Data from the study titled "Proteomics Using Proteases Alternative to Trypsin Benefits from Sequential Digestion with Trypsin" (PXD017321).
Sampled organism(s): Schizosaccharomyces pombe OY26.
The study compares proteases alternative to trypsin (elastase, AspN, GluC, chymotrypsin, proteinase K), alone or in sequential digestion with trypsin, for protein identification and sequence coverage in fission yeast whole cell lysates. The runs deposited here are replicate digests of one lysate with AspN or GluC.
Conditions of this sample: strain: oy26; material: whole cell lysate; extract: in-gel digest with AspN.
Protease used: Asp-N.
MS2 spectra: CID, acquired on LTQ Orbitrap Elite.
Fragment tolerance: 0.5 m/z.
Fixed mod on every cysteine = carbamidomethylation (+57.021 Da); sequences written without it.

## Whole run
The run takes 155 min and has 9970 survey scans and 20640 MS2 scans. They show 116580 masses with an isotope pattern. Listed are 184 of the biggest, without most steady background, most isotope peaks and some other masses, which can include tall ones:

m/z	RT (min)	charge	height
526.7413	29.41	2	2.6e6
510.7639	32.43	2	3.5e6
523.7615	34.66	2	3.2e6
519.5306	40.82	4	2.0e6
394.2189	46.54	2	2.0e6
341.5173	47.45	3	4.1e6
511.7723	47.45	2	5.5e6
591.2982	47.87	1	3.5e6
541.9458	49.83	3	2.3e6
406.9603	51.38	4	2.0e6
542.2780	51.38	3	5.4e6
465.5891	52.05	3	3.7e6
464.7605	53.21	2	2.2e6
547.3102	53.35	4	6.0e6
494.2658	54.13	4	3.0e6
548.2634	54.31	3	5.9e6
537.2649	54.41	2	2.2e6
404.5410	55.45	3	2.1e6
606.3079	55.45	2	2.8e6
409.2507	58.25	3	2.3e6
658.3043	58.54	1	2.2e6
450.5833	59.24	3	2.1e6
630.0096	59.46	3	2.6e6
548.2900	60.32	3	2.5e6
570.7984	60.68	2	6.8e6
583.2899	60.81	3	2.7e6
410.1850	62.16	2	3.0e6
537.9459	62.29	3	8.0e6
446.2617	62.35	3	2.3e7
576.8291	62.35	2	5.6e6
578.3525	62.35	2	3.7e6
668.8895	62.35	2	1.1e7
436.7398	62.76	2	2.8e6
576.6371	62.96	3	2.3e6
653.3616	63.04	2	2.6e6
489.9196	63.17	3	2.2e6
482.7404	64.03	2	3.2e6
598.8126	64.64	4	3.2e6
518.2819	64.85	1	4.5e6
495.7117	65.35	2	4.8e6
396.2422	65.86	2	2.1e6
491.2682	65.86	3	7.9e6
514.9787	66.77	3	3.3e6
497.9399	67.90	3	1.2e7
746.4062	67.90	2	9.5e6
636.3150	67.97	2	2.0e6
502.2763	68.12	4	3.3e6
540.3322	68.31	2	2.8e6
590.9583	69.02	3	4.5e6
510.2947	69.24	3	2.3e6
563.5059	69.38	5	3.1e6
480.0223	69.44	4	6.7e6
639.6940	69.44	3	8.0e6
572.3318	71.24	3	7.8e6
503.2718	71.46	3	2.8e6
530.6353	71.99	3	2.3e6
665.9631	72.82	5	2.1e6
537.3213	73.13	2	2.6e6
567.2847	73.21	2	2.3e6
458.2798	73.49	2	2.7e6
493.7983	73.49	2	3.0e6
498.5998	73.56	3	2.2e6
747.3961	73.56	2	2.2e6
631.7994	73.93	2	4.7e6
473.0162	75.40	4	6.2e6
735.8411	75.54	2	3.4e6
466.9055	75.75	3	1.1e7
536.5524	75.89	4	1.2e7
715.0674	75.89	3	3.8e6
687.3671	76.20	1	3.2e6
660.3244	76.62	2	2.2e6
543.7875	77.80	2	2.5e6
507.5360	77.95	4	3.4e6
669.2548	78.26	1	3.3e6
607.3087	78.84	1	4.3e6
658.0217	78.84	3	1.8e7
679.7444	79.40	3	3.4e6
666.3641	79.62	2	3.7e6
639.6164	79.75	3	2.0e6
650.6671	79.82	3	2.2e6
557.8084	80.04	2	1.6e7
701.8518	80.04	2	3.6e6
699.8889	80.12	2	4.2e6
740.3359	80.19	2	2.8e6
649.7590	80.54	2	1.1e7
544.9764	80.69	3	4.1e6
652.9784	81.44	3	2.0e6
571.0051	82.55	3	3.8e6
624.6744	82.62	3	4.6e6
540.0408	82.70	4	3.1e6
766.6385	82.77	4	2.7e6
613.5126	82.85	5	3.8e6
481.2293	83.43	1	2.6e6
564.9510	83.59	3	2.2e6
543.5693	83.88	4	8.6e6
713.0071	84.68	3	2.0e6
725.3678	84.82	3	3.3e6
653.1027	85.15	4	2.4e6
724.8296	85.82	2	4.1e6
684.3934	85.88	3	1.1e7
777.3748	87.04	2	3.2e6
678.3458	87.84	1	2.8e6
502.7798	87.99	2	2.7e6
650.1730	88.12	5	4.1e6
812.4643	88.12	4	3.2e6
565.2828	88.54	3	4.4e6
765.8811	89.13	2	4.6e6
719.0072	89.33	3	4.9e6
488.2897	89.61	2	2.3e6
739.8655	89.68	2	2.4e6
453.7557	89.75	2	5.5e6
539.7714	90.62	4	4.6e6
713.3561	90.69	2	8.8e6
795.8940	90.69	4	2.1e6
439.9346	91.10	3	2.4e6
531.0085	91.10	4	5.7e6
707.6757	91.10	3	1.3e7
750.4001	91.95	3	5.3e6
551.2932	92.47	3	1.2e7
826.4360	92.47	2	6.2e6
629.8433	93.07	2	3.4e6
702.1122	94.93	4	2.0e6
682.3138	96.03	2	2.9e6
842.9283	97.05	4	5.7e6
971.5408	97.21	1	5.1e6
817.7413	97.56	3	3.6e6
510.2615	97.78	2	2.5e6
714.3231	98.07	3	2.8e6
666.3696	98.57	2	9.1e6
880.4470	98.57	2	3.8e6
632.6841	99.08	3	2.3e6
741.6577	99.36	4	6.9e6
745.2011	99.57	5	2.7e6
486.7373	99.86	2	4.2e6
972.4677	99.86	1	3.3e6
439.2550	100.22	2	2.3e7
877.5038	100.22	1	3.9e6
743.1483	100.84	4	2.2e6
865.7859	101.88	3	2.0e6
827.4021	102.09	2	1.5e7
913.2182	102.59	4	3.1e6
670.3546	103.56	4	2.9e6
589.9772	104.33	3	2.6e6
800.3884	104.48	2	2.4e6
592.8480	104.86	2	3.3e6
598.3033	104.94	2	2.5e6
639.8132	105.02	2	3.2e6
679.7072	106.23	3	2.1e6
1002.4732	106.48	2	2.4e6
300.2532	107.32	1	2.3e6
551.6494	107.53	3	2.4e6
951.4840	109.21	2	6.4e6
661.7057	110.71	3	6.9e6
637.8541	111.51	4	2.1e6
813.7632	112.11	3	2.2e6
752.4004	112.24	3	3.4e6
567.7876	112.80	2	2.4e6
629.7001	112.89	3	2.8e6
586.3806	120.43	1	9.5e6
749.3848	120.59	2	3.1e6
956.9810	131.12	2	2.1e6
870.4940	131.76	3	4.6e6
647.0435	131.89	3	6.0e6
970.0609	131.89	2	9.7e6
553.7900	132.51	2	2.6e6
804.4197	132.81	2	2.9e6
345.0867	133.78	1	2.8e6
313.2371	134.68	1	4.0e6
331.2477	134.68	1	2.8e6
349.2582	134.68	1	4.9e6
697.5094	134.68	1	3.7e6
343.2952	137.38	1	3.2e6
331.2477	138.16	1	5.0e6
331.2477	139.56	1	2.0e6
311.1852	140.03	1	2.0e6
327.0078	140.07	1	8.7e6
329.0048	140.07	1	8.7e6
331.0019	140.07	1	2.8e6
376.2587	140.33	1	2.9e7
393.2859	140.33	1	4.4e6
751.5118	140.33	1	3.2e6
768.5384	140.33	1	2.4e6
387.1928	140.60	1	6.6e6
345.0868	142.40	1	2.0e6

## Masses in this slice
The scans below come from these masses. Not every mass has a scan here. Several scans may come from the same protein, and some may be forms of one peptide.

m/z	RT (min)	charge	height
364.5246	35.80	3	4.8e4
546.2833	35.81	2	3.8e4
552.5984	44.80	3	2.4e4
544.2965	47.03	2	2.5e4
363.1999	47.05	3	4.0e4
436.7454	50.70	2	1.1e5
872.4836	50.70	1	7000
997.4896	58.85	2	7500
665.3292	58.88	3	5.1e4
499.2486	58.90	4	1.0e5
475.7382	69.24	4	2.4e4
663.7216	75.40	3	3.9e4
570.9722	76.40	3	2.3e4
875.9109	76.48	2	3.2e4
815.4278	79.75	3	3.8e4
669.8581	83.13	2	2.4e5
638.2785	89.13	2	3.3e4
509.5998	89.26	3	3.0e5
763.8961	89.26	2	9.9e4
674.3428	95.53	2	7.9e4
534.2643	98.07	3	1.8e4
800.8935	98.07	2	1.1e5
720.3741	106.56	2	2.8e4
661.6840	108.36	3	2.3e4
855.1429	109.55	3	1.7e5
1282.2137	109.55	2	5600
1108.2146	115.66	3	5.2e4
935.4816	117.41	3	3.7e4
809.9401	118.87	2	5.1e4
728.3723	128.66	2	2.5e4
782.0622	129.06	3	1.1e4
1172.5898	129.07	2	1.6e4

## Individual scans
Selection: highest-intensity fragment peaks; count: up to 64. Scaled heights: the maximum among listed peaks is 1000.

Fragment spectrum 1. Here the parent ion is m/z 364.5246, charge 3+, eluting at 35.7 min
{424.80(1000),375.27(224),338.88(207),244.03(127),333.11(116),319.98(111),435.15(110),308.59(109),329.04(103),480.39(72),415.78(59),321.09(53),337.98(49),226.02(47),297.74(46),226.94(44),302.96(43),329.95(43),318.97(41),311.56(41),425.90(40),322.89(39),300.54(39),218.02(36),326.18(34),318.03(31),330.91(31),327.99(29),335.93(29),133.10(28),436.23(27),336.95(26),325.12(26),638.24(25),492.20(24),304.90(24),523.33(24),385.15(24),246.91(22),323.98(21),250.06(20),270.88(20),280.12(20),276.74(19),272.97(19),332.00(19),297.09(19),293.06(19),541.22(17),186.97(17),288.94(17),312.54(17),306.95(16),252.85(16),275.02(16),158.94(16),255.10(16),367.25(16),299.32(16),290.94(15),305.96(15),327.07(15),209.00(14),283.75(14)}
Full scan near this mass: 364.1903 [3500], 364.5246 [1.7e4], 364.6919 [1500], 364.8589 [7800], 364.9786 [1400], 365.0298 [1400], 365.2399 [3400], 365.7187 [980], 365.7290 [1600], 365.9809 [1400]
Peak labels:
m/z 337.98: y2
m/z 435.15: y3
m/z 492.20: y4
m/z 375.27: y6++
m/z 424.80: y7++
m/z 244.03: b2
m/z 329.04: b6++
m/z 226.02: b2-H2O
m/z 325.12: b3-H2O
m/z 319.98: y2-H2O or b6-H2O++
m/z 436.23: y3 M+1
Peptide call: DQVRTGPYR - 0.99

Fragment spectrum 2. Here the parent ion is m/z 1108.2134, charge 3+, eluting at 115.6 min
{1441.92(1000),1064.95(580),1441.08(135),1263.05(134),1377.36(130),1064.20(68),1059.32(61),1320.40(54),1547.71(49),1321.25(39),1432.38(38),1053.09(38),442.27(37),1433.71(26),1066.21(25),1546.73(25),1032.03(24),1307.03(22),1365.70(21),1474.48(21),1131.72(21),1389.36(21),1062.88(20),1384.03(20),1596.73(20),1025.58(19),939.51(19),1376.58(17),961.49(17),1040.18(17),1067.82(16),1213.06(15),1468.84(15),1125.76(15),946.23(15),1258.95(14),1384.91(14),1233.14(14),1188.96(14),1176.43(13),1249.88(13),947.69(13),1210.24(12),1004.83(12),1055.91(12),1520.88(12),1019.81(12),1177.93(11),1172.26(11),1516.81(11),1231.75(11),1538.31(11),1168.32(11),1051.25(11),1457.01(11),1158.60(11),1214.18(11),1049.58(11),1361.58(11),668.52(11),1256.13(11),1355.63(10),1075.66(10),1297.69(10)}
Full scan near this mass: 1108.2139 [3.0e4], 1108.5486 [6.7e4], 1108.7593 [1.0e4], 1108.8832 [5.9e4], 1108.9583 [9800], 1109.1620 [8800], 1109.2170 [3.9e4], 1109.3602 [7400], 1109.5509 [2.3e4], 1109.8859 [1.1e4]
Peak labels:
m/z 442.27: y4
m/z 1547.71: y27++
m/z 1131.72: b21++
m/z 1263.05: b23++
m/z 1320.40: b24++
m/z 1441.08: b26++
m/z 1064.95: b29+++
m/z 1432.38: b26-H2O++
Peptide call: DGGFSTFFSETGQGKYVPRSIYVDLEPNVI - 0.90

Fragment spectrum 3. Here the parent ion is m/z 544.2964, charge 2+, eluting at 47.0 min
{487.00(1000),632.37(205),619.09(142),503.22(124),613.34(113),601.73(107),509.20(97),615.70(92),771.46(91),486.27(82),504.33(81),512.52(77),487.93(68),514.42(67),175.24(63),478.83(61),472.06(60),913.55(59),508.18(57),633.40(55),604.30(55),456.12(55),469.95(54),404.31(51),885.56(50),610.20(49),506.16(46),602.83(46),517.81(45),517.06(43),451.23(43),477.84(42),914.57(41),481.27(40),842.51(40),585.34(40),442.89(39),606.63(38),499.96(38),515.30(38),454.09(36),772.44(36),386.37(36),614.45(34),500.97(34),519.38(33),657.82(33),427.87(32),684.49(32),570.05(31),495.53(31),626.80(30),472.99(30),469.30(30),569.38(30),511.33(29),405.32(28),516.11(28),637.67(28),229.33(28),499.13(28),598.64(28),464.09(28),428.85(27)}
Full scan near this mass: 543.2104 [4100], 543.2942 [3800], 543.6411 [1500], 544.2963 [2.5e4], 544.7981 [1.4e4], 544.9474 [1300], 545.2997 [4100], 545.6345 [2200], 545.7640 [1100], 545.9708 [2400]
Peak labels:
m/z 175.24: y1
m/z 404.31: y4
m/z 503.22: y5
m/z 632.37: y6
m/z 487.00: y9++
m/z 585.34: b5
m/z 684.49: b6
m/z 771.46: b7
m/z 842.51: b8
m/z 913.55: b9
m/z 486.27: y5-NH3
m/z 885.56: a9
m/z 633.40: y6 M+1
m/z 772.44: b7 M+1
m/z 914.57: b9 M+1
Peptide call: DALREVSAAR - 0.99

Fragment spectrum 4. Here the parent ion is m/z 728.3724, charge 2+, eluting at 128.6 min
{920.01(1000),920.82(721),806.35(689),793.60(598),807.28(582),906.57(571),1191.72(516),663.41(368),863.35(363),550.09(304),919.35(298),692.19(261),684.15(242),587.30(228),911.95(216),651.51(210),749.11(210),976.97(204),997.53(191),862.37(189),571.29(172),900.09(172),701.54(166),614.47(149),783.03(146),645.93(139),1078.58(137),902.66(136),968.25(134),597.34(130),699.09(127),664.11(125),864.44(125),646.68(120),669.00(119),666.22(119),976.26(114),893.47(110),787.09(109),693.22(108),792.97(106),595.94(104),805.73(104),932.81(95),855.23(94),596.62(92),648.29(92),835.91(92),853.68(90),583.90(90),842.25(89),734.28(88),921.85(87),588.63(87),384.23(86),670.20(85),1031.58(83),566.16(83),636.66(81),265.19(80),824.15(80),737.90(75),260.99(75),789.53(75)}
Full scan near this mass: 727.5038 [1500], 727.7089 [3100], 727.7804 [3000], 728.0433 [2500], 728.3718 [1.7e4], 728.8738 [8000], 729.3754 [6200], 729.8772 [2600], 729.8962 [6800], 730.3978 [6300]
Peak labels:
m/z 265.19: y2
m/z 793.60: y7
m/z 906.57: y8
m/z 550.09: b5
m/z 663.41: b6
m/z 893.47: b8
m/z 1078.58: b10
m/z 1191.72: b11
Peptide call: DLTGYITEGQIFV - 0.99

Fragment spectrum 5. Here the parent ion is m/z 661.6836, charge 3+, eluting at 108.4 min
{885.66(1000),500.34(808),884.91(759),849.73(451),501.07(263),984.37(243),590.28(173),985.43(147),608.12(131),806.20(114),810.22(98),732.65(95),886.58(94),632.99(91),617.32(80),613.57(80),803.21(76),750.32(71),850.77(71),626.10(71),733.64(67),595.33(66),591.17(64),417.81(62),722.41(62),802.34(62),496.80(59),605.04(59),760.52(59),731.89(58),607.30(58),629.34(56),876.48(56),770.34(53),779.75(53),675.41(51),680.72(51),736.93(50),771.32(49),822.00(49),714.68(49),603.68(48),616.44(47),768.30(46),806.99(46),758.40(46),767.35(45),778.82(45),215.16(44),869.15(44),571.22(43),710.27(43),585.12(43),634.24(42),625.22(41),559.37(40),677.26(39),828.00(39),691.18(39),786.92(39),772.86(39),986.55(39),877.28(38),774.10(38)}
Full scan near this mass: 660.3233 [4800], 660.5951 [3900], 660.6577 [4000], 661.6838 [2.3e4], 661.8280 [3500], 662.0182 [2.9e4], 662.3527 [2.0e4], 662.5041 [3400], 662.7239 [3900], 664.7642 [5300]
Peak labels:
m/z 500.34: y8++
m/z 732.65: y12++
m/z 806.20: y13++
m/z 849.73: y14++
m/z 884.91: y15++
m/z 590.28: y15+++
m/z 215.16: b2
m/z 770.34: b7
m/z 984.37: b9
m/z 828.00: b15++
m/z 985.43: b9 M+1
Peptide call: DVASFLHVDPKKGLFYF - 0.99

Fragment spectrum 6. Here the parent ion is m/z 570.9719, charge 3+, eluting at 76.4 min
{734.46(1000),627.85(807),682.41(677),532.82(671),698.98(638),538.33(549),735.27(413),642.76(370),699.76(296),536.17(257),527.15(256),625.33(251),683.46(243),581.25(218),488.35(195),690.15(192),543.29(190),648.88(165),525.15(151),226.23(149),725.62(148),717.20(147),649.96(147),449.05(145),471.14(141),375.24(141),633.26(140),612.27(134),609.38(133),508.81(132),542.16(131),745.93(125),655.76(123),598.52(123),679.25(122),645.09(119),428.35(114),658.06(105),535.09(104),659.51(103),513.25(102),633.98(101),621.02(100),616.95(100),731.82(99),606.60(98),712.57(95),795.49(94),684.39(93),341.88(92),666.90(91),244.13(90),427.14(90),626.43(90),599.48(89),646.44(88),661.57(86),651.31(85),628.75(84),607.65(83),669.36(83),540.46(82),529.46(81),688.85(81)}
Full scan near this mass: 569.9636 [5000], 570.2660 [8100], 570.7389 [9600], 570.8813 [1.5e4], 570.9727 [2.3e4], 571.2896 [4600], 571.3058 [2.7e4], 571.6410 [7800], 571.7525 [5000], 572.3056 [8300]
Peak labels:
m/z 375.24: y3
m/z 488.35: y4
m/z 625.33: y5
m/z 682.41: y6
m/z 795.49: y7
m/z 449.05: y8++
m/z 513.25: y9++
m/z 642.76: y11++
m/z 698.98: y12++
m/z 734.46: y13++
m/z 532.82: y14+++
m/z 428.35: b4
m/z 612.27: b11++
m/z 244.13: b2 or y2-H2O
m/z 725.62: b13++ or y13-H2O++
m/z 626.43: y5 M+1
m/z 683.46: y6 M+1
Peptide call: DKALEEETIGHLLRS - 0.99

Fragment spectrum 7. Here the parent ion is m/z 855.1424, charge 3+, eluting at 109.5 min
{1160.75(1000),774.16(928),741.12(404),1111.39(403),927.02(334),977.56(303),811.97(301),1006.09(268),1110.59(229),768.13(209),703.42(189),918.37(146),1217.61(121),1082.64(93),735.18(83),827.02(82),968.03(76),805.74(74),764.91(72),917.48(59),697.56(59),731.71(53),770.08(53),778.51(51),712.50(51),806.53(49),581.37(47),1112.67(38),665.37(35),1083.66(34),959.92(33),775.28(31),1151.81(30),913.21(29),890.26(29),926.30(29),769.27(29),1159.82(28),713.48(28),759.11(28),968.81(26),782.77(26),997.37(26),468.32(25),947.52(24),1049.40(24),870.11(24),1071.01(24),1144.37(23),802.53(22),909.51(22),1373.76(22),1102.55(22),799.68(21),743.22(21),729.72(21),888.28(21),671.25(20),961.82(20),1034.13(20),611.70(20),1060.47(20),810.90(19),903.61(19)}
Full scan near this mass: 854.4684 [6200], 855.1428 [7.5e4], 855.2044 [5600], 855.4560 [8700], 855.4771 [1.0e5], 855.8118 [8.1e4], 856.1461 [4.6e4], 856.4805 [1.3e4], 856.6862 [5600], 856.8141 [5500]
Peak labels:
m/z 712.50: y7
m/z 870.11: b15++
m/z 703.42: b19+++
m/z 1110.59: b20++
m/z 741.12: b20+++
m/z 774.16: b21+++
m/z 918.37: b16-NH3++
m/z 768.13: b21-H2O+++ or b21-NH3+++
m/z 713.48: y7 M+1
Peptide call: DYSIKPRLSYNTVNSITGPLVIL - 0.90

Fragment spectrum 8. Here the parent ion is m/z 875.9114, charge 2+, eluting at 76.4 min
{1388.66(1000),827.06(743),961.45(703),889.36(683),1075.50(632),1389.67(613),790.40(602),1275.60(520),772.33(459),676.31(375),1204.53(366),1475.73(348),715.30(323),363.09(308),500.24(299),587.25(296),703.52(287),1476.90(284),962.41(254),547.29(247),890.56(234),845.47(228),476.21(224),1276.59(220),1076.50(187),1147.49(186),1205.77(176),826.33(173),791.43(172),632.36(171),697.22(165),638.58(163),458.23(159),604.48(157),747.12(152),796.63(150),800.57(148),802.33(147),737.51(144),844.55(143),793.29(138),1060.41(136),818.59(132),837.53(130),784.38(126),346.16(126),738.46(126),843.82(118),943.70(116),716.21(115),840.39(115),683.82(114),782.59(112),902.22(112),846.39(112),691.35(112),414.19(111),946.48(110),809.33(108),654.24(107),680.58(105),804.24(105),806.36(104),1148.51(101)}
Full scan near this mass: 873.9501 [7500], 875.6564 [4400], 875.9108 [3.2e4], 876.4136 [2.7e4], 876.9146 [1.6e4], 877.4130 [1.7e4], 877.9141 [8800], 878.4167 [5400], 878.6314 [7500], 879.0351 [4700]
Peak labels:
m/z 363.09: y3
m/z 547.29: y5
m/z 676.31: y6
m/z 961.45: y9
m/z 1060.41: y10
m/z 1147.49: y11
m/z 1275.60: y12
m/z 818.59: y16++
m/z 691.35: b7
m/z 790.40: b8
m/z 889.36: b9
m/z 946.48: b10
m/z 1075.50: b11
m/z 1204.53: b12
m/z 1388.66: b14
m/z 1475.73: b15
m/z 346.16: y3-NH3
m/z 587.25: b6-NH3
m/z 772.33: b8-H2O
m/z 458.23: y4-H2O or b5-H2O
m/z 476.21: b5 or y4
m/z 638.58: y12++ or b13++
m/z 791.43: b8 M+1
m/z 962.41: y9 M+1
m/z 1076.50: b11 M+1
m/z 1148.51: y11 M+1
m/z 1276.59: y12 M+1
m/z 1389.67: b14 M+1
m/z 1476.90: b15 M+1
Peptide call: DAASMKSVVGEEALSQE - 0.99

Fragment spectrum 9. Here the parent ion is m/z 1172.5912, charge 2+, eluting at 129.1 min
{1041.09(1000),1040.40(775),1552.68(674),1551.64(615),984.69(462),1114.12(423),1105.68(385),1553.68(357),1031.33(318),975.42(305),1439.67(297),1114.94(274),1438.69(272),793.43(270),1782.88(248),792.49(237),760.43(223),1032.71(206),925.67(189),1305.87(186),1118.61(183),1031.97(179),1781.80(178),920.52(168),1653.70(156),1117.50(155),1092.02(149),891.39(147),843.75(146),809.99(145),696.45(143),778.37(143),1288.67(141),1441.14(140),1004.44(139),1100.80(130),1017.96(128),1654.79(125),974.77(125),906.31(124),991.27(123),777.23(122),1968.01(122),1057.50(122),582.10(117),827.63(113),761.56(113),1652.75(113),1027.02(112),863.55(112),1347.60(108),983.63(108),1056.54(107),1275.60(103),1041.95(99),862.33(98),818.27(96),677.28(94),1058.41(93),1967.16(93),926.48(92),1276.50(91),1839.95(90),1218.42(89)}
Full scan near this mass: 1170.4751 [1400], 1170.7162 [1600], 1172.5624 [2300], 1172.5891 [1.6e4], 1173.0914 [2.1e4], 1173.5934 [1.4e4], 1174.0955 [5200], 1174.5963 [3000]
Compared with scan 4, this peptide measures about 888.44 Da heavier. Recurring here: that scan's y7 and y8. Moved by the same mass: that scan's b5 to 1438.69 (b13 here), b6 to 1551.64 (b14 here), b8 to 1781.80 (b16 here).
Peak labels:
m/z 793.43: y7
m/z 906.31: y8
m/z 1552.68: y14
m/z 1057.50: y19++
m/z 582.10: b5
m/z 792.49: b7
m/z 1004.44: b9
m/z 1117.50: b10
m/z 1218.42: b11
m/z 1275.60: b12
m/z 1438.69: b13
m/z 1551.64: b14
m/z 1652.75: b15
m/z 1781.80: b16
m/z 1040.40: b19++
m/z 1114.12: b20++
m/z 1276.50: b12 M+1
m/z 1439.67: b13 M+1
m/z 1553.68: y14 M+1
Peptide call: DDITHPIPDLTGYITEGQIFV - 0.99

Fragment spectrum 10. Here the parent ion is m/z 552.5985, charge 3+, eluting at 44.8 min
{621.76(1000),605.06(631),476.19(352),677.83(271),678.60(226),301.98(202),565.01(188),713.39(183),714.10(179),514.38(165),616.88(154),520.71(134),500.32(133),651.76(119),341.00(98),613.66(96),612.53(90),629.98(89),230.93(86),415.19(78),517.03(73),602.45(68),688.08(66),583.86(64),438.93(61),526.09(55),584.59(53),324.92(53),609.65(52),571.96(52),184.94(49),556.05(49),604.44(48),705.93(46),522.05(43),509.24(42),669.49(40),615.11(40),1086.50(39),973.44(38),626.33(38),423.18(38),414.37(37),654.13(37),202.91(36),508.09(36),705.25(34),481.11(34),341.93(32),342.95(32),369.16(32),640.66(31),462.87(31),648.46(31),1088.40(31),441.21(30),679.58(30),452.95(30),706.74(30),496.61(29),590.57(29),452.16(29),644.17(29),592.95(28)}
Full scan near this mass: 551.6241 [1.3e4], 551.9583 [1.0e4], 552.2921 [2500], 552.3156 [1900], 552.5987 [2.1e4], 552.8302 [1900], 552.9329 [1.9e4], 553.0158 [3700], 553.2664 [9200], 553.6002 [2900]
Peak labels:
m/z 441.21: y4
m/z 500.32: y8++
m/z 565.01: y9++
m/z 621.76: y10++
m/z 677.83: y11++
m/z 713.39: y12++
m/z 476.19: y12+++
m/z 514.38: y13+++
m/z 230.93: b2
m/z 301.98: b3
m/z 415.19: b4
m/z 973.44: b8
m/z 423.18: y4-H2O
m/z 202.91: a2
m/z 612.53: y10-H2O++ or y10-NH3++
Peptide call: DDALIERCNKEGVH - 0.99

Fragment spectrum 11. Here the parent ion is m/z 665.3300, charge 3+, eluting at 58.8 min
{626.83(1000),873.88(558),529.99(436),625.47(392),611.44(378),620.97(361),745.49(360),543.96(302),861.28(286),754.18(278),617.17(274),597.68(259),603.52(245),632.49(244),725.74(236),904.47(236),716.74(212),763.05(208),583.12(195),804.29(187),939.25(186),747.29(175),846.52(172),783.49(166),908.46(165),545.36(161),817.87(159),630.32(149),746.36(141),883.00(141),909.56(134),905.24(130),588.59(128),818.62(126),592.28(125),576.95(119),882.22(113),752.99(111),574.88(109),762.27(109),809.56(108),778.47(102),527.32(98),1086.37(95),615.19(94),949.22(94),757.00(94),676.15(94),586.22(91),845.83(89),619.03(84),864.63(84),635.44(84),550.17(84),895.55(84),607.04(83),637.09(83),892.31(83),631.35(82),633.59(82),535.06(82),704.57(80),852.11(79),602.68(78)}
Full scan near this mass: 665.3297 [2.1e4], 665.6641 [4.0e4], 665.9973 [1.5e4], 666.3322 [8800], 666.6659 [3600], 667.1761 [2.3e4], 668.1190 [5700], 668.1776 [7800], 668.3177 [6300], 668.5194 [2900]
Peak labels:
m/z 545.36: y5
m/z 745.49: y7
m/z 908.46: y8
m/z 861.28: y15++
m/z 904.47: y16++
m/z 892.31: b8
m/z 1086.37: b10
m/z 543.96: b10++
m/z 625.47: b11++
m/z 754.18: b14++
m/z 817.87: b15++
m/z 939.25: b17++
m/z 852.11: y15-H2O++
m/z 746.36: y7 M+1
Peptide call: DASNNYARGHYTVGKELV - 0.99

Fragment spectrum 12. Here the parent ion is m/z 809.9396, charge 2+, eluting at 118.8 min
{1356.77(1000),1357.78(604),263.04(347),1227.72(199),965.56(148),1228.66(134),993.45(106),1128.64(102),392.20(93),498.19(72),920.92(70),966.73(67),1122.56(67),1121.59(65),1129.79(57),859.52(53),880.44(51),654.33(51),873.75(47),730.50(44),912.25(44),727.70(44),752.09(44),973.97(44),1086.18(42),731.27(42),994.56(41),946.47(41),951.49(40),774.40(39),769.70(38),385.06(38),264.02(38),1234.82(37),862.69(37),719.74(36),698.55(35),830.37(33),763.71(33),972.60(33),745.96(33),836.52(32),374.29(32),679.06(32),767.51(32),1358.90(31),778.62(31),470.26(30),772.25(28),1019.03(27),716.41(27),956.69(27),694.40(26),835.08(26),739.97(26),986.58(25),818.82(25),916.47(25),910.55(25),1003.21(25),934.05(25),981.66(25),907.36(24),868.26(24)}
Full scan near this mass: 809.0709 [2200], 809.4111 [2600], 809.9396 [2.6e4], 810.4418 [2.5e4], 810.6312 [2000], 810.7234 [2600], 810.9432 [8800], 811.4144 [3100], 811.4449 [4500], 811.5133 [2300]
Peak labels:
m/z 263.04: y2
m/z 392.20: y3
m/z 654.33: y5
m/z 993.45: y8
m/z 1121.59: y9
m/z 1234.82: y10
m/z 836.52: b8
m/z 965.56: b9
m/z 1128.64: b10
m/z 1227.72: b11
m/z 1356.77: b12
m/z 470.26: a5
m/z 966.73: b9 M+1
m/z 994.56: y8 M+1
m/z 1129.79: b10 M+1
m/z 1228.66: b11 M+1
m/z 1357.78: b12 M+1
Peptide call: DGVLLKPLEYVEPF - 0.99

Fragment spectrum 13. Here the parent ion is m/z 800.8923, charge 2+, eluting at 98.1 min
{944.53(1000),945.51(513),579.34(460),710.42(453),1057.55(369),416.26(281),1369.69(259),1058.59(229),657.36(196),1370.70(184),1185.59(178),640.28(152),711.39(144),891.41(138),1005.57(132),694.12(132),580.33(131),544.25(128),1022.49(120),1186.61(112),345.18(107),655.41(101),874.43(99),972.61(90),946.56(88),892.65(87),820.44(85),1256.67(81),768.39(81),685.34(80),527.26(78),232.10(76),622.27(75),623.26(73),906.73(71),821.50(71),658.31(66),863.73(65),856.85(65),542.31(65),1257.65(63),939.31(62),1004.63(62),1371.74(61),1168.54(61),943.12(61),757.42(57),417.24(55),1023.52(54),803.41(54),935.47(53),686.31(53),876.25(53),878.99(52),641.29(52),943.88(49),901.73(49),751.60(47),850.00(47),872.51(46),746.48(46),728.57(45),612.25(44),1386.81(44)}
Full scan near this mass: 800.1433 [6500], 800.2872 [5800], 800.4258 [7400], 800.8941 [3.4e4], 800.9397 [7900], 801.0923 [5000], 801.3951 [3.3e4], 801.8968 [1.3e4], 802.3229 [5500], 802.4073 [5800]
Peak labels:
m/z 232.10: y2
m/z 345.18: y3
m/z 579.34: y5
m/z 710.42: y6
m/z 944.53: y8
m/z 1057.55: y9
m/z 1386.81: y12
m/z 694.12: y12++
m/z 544.25: b5
m/z 657.36: b6
m/z 820.44: b7
m/z 891.41: b8
m/z 1022.49: b9
m/z 1256.67: b11
m/z 1369.69: b12
m/z 527.26: b5-NH3
m/z 640.28: b6-NH3
m/z 803.41: b7-NH3
m/z 874.43: b8-NH3
m/z 416.26: y4 or b4
m/z 1185.59: y10 or b10
m/z 580.33: y5 M+1
m/z 641.29: b6-NH3 M+1
m/z 658.31: b6 M+1
m/z 711.39: y6 M+1
m/z 945.51: y8 M+1
m/z 1023.52: b9 M+1
m/z 1058.59: y9 M+1
m/z 1257.65: b11 M+1
m/z 1370.70: b12 M+1
Peptide call: DVSNQLYAMYAIGR - 0.99

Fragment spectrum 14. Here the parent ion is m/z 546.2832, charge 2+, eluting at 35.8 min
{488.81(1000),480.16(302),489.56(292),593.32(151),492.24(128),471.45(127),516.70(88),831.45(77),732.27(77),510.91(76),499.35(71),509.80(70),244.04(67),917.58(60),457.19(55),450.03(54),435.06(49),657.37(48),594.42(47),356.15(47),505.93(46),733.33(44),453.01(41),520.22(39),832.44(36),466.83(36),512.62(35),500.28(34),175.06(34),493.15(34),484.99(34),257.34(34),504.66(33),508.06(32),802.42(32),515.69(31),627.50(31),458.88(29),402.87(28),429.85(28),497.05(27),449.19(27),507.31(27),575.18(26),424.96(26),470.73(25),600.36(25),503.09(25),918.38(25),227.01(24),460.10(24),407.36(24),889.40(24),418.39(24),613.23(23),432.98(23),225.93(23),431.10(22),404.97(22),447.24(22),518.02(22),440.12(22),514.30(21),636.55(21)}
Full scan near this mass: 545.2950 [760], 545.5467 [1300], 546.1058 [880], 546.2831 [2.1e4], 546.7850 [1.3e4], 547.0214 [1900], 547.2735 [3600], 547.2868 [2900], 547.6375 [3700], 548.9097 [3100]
Peak labels:
m/z 175.06: y1
m/z 492.24: y4
m/z 593.32: y5
m/z 488.81: y8++
m/z 244.04: b2
m/z 499.35: b4
m/z 600.36: b5
m/z 657.37: b6
m/z 917.58: b8
m/z 831.45: y7-NH3
m/z 480.16: y8-H2O++
m/z 227.01: b2-NH3
m/z 493.15: y4 M+1
m/z 594.42: y5 M+1
m/z 832.44: y7-NH3 M+1
m/z 918.38: b8 M+1
Peptide call: DQVRTGPYR - 0.99

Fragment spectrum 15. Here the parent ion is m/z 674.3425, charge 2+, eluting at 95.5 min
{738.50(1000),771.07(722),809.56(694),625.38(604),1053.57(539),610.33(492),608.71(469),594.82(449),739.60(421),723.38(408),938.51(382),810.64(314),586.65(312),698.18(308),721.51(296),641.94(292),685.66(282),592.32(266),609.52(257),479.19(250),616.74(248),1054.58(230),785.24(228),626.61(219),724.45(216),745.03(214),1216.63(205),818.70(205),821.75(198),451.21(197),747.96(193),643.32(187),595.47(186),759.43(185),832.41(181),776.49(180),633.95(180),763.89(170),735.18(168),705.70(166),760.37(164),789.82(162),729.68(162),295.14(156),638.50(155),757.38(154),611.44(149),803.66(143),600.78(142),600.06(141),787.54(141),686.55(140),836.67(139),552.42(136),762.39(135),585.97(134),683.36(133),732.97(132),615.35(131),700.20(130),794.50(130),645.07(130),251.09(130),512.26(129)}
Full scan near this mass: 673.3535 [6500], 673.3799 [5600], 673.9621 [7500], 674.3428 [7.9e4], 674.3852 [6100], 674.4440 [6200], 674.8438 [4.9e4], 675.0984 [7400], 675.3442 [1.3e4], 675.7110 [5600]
Peak labels:
m/z 295.14: y2
m/z 610.33: y5
m/z 723.38: y6
m/z 512.26: b5
m/z 625.38: b6
m/z 738.50: b7
m/z 809.56: b8
m/z 938.51: b9
m/z 1053.57: b10
m/z 1216.63: b11
m/z 592.32: y5-H2O
m/z 721.51: b7-NH3
m/z 611.44: y5 M+1
m/z 724.45: y6 M+1
m/z 739.60: b7 M+1
m/z 810.64: b8 M+1
m/z 1054.58: b10 M+1
Peptide call: DKGPNLLAEDYL - 0.99

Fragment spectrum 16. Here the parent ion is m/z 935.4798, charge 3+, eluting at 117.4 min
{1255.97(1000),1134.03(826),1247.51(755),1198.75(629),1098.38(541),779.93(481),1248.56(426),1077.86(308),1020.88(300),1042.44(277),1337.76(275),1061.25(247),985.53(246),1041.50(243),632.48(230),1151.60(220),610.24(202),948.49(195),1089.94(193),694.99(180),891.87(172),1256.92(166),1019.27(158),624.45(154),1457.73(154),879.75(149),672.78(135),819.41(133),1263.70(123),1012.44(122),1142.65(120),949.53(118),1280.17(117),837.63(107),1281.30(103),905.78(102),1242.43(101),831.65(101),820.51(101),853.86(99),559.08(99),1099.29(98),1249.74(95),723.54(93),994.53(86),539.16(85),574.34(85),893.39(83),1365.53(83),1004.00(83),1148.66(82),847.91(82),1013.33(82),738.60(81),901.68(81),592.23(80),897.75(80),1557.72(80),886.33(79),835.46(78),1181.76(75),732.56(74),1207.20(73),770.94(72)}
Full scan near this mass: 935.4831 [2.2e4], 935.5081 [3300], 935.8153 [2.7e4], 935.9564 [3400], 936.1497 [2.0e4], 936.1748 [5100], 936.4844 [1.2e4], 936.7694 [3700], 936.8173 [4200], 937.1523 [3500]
Peak labels:
m/z 539.16: y4
m/z 610.24: y5
m/z 723.54: y6
m/z 1557.72: y14
m/z 1280.17: y24++
m/z 819.41: b7
m/z 1247.51: b12
m/z 624.45: b12++
m/z 672.78: b13++
m/z 1457.73: b14
m/z 879.75: b17++
m/z 1041.50: b20++
m/z 694.99: b20+++
m/z 1098.38: b21++
m/z 732.56: b21+++
m/z 1134.03: b22++
m/z 1255.97: b24++
m/z 837.63: b24+++
m/z 592.23: y5-H2O
m/z 1248.56: b12 M+1
Peptide call: DMLGRVFNGSGLPIDKGPNLLAEDYL - 0.90

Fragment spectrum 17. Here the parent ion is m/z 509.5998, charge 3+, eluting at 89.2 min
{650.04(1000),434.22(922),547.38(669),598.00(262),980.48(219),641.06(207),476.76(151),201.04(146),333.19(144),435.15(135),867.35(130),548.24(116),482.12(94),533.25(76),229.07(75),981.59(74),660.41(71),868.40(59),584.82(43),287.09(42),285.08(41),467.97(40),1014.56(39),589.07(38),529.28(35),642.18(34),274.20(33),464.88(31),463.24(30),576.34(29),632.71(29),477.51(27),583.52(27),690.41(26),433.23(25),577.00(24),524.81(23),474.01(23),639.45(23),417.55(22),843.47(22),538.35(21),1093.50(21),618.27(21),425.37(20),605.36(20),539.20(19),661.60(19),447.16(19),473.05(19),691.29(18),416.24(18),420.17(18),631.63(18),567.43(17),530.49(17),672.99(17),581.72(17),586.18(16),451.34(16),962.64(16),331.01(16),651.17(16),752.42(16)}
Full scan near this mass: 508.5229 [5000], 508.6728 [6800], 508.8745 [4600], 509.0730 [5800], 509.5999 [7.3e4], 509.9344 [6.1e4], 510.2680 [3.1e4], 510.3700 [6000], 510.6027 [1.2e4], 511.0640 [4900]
Peak labels:
m/z 333.19: y3
m/z 434.22: y4
m/z 274.20: y5++
m/z 660.41: y6
m/z 1014.56: y9
m/z 576.34: y10++
m/z 650.04: y11++
m/z 229.07: b2
m/z 867.35: b7
m/z 980.48: b8
m/z 1093.50: b9
m/z 598.00: b10++
m/z 690.41: b12++
m/z 529.28: y5-H2O
m/z 641.06: y11-H2O++
m/z 538.35: b9-H2O++
m/z 201.04: a2
m/z 482.12: b8-H2O++ or b8-NH3++
m/z 547.38: y5 or b9++
m/z 435.15: y4 M+1
m/z 661.60: y6 M+1
m/z 868.40: b7 M+1
m/z 981.59: b8 M+1
Peptide call: DLFHPEQLITGKE - 0.99

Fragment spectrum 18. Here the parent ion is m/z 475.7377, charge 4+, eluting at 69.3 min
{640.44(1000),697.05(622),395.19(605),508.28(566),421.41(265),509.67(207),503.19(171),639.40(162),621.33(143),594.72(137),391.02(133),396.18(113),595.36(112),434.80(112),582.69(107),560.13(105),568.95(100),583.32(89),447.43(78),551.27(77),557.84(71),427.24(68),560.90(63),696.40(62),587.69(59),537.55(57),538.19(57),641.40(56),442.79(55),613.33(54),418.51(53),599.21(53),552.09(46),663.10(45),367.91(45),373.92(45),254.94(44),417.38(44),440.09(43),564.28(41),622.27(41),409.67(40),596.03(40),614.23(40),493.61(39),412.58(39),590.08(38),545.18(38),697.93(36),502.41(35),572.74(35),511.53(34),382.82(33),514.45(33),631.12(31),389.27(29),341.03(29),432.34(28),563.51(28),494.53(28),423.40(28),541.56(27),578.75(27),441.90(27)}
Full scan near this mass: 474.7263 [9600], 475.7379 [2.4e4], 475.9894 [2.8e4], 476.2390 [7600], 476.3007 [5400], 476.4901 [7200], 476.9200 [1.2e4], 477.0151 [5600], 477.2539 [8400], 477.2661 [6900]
Peak labels:
m/z 395.19: y3
m/z 508.28: y4
m/z 621.33: y5
m/z 509.67: b9++
m/z 560.13: b10++
m/z 640.44: b11++
m/z 697.05: b12++
m/z 396.18: y3 M+1
m/z 622.27: y5 M+1
Peptide call: DPRAGRYMATCLLYRG - 0.99

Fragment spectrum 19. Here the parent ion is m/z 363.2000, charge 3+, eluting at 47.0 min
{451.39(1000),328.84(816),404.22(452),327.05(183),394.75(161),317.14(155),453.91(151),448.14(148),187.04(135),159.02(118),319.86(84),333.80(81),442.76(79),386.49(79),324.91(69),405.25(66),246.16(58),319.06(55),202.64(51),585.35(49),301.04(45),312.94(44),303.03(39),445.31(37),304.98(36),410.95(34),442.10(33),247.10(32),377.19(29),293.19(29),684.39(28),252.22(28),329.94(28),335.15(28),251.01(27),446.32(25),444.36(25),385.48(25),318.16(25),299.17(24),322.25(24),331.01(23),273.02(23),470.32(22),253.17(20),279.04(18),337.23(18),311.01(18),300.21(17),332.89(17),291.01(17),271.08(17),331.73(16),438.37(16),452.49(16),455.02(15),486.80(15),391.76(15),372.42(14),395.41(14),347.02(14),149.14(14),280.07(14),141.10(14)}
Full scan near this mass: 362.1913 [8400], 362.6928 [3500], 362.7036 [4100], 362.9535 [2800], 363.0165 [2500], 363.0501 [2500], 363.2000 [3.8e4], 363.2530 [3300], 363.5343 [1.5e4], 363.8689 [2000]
The same neutral mass as scan 3, at another charge and at about the same time. The peaks in common include that scan's b5, b6 and y4.
Peak labels:
m/z 246.16: y2
m/z 404.22: y4
m/z 252.22: y5++
m/z 394.75: y7++
m/z 451.39: y8++
m/z 187.04: b2
m/z 585.35: b5
m/z 293.19: b5++
m/z 684.39: b6
m/z 299.17: y3-H2O
m/z 333.80: b6-H2O++
m/z 448.14: b9-H2O++
m/z 159.02: a2 or y3++
m/z 317.14: y3 or y6++
m/z 405.25: y4 M+1
Peptide call: DALREVSAAR - 0.99

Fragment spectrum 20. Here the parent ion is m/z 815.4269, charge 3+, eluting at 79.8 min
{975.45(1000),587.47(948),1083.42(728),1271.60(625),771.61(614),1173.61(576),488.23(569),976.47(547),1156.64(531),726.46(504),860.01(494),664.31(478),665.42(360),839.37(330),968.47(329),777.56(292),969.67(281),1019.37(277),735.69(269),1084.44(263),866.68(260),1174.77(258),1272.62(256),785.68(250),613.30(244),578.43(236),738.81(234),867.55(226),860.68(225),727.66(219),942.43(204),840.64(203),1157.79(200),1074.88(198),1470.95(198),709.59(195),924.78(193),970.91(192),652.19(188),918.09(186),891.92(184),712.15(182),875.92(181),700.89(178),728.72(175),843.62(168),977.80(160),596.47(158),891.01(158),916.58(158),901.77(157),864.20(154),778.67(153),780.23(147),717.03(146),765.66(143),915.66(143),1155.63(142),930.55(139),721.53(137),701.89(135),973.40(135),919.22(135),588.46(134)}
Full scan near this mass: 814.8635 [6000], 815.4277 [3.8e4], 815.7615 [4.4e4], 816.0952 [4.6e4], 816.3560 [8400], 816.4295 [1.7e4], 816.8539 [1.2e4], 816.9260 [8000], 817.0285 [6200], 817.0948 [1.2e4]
Peak labels:
m/z 664.31: y5
m/z 975.45: y8
m/z 488.23: y8++
m/z 1173.61: y10
m/z 587.47: y10++
m/z 738.81: y13++
m/z 860.01: y15++
m/z 916.58: y16++
m/z 613.30: b5
m/z 726.46: b6
m/z 839.37: b7
m/z 968.47: b8
m/z 1271.60: b11
m/z 735.69: b13++
m/z 891.01: b16++
m/z 1083.42: b19++
m/z 1156.64: b20++
m/z 771.61: b20+++
m/z 1155.63: y10-H2O
m/z 578.43: y10-H2O++
m/z 727.66: b6 M+1
m/z 976.47: y8 M+1
m/z 1174.77: y10 M+1
m/z 1272.62: b11 M+1
Peptide call: DKQQLLLESSEPTPTIKQQFN - 0.99

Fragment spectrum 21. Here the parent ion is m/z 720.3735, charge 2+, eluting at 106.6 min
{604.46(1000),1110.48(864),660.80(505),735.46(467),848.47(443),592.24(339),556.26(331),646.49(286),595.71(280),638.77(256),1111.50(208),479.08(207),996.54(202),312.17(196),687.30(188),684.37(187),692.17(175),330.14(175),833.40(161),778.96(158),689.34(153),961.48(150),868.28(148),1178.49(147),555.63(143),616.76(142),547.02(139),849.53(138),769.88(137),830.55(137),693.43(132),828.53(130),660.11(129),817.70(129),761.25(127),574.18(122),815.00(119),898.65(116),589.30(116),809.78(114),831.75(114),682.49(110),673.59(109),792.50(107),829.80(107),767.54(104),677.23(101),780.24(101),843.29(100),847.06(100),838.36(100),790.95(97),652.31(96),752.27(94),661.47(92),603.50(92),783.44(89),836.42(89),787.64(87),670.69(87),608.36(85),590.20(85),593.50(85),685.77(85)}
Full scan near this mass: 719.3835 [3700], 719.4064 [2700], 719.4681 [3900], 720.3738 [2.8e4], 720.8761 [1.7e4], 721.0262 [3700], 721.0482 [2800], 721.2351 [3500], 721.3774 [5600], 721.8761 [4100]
Peak labels:
m/z 330.14: y3
m/z 735.46: y6
m/z 848.47: y7
m/z 961.48: y8
m/z 479.08: b4
m/z 592.24: b5
m/z 833.40: b7
m/z 996.54: b8
m/z 1110.48: b9
m/z 556.26: b9++
m/z 604.46: b10++
m/z 660.80: b11++
m/z 312.17: y3-H2O
m/z 589.30: y5-H2O
m/z 574.18: b5-H2O
m/z 687.30: b6-H2O
m/z 849.53: y7 M+1
m/z 1111.50: b9 M+1
Peptide call: DSFEILKYNPLT - 0.99

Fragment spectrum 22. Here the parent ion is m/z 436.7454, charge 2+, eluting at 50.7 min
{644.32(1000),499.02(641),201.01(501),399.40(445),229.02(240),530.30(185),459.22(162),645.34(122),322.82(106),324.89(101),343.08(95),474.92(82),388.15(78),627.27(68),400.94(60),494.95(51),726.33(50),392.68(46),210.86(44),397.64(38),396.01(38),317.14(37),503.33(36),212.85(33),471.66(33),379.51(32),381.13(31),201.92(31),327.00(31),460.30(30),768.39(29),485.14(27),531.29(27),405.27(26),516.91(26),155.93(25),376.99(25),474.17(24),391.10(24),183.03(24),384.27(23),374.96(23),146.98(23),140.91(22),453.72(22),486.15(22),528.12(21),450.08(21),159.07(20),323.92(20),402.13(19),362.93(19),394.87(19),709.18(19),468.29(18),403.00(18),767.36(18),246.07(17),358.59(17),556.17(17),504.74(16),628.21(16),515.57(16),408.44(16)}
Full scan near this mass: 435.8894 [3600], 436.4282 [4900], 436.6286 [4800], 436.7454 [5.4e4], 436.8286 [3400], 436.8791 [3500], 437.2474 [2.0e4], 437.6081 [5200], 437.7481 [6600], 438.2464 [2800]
Peak labels:
m/z 146.98: y1
m/z 317.14: y3
m/z 388.15: y4
m/z 459.22: y5
m/z 530.30: y6
m/z 644.32: y7
m/z 322.82: y7++
m/z 229.02: b2
m/z 343.08: b3
m/z 485.14: b5
m/z 556.17: b6
m/z 726.33: b8
m/z 201.01: a2
m/z 460.30: y5 M+1
m/z 531.29: y6 M+1
m/z 645.34: y7 M+1
Peptide call: DINAAAAVK - 0.99

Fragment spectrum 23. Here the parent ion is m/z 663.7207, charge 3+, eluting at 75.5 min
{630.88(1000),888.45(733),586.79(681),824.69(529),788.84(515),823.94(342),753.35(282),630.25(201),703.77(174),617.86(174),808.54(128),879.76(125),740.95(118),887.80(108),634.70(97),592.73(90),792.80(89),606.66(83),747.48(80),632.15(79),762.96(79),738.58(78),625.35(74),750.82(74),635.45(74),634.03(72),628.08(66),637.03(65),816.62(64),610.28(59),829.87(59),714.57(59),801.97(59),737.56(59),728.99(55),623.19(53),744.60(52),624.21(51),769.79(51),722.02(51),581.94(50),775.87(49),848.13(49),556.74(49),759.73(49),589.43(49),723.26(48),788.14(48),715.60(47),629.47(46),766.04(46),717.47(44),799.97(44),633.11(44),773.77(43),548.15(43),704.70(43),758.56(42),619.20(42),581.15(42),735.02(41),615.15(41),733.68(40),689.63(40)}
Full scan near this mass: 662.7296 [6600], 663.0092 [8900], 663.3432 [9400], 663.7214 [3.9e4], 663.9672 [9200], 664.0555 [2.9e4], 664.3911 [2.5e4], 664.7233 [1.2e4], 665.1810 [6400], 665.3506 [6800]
Peak labels:
m/z 703.77: y12++
m/z 753.35: y13++
m/z 788.84: y14++
m/z 823.94: y15++
m/z 888.45: y16++
m/z 592.73: y16+++
Peptide call: DVQAAVTTIKAKRTIQFV - 0.90

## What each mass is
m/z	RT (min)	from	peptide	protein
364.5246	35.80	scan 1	DQVRTGPYR	tub1
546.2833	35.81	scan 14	DQVRTGPYR	tub1
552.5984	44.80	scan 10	DDALIERCNKEGVH	brr2
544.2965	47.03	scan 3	DALREVSAAR	vma2
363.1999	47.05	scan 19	DALREVSAAR	vma2
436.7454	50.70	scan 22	DINAAAAVK	vma2
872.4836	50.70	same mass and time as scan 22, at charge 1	DINAAAAVK	vma2
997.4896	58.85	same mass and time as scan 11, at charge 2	DASNNYARGHYTVGKELV	tub1
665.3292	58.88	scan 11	DASNNYARGHYTVGKELV	tub1
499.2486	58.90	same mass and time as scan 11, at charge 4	DASNNYARGHYTVGKELV	tub1
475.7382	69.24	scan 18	DPRAGRYMATCLLYRG	tub1
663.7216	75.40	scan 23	DVQAAVTTIKAKRTIQFV	tub1
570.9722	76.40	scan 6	DKALEEETIGHLLRS	brr2
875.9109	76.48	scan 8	DAASMKSVVGEEALSQE	vma2
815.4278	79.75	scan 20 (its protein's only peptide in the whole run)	DKQQLLLESSEPTPTIKQQFN	SPAC4H3.01 (rests on one peptide)
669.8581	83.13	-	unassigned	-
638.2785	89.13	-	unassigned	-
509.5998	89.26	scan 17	DLFHPEQLITGKE	tub1
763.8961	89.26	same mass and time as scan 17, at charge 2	DLFHPEQLITGKE	tub1
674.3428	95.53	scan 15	DKGPNLLAEDYL	vma2
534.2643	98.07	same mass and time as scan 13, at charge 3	DVSNQLYAMYAIGR	vma2
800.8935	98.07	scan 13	DVSNQLYAMYAIGR	vma2
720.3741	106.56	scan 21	DSFEILKYNPLT	brr2
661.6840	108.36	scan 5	DVASFLHVDPKKGLFYF	brr2
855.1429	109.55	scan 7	DYSIKPRLSYNTVNSITGPLVIL	vma2
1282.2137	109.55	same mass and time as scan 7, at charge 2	DYSIKPRLSYNTVNSITGPLVIL	vma2
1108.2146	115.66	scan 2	DGGFSTFFSETGQGKYVPRSIYVDLEPNVI	tub1
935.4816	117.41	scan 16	DMLGRVFNGSGLPIDKGPNLLAEDYL	vma2
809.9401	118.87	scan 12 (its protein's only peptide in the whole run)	DGVLLKPLEYVEPF	mcm3 (rests on one peptide)
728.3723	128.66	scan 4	DLTGYITEGQIFV	vma2
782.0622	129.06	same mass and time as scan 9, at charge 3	DDITHPIPDLTGYITEGQIFV	vma2
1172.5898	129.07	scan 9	DDITHPIPDLTGYITEGQIFV	vma2

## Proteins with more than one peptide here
- Scans 1, 2, 11, 14, 17, 18 and 23: 6 peptides of Tubulin alpha-2 chain (tub1, P04689). These scans cover residues 46-115, 306-321 and 327-344 of its 449 residues.
- Scans 3, 4, 7, 8, 9, 13, 15, 16, 19 and 22: 9 peptides of V-type proton ATPase subunit B (vma2, P31411). These scans cover residues 6-37, 103-128, 283-292, 337-357 and 395-425 of its 503 residues.
- Scans 5, 6, 10 and 21: 4 peptides of Pre-mRNA-splicing factor brr2 (brr2, Q9UT24). These scans cover residues 124-135, 699-715, 779-793 and 2003-2016 of its 2176 residues.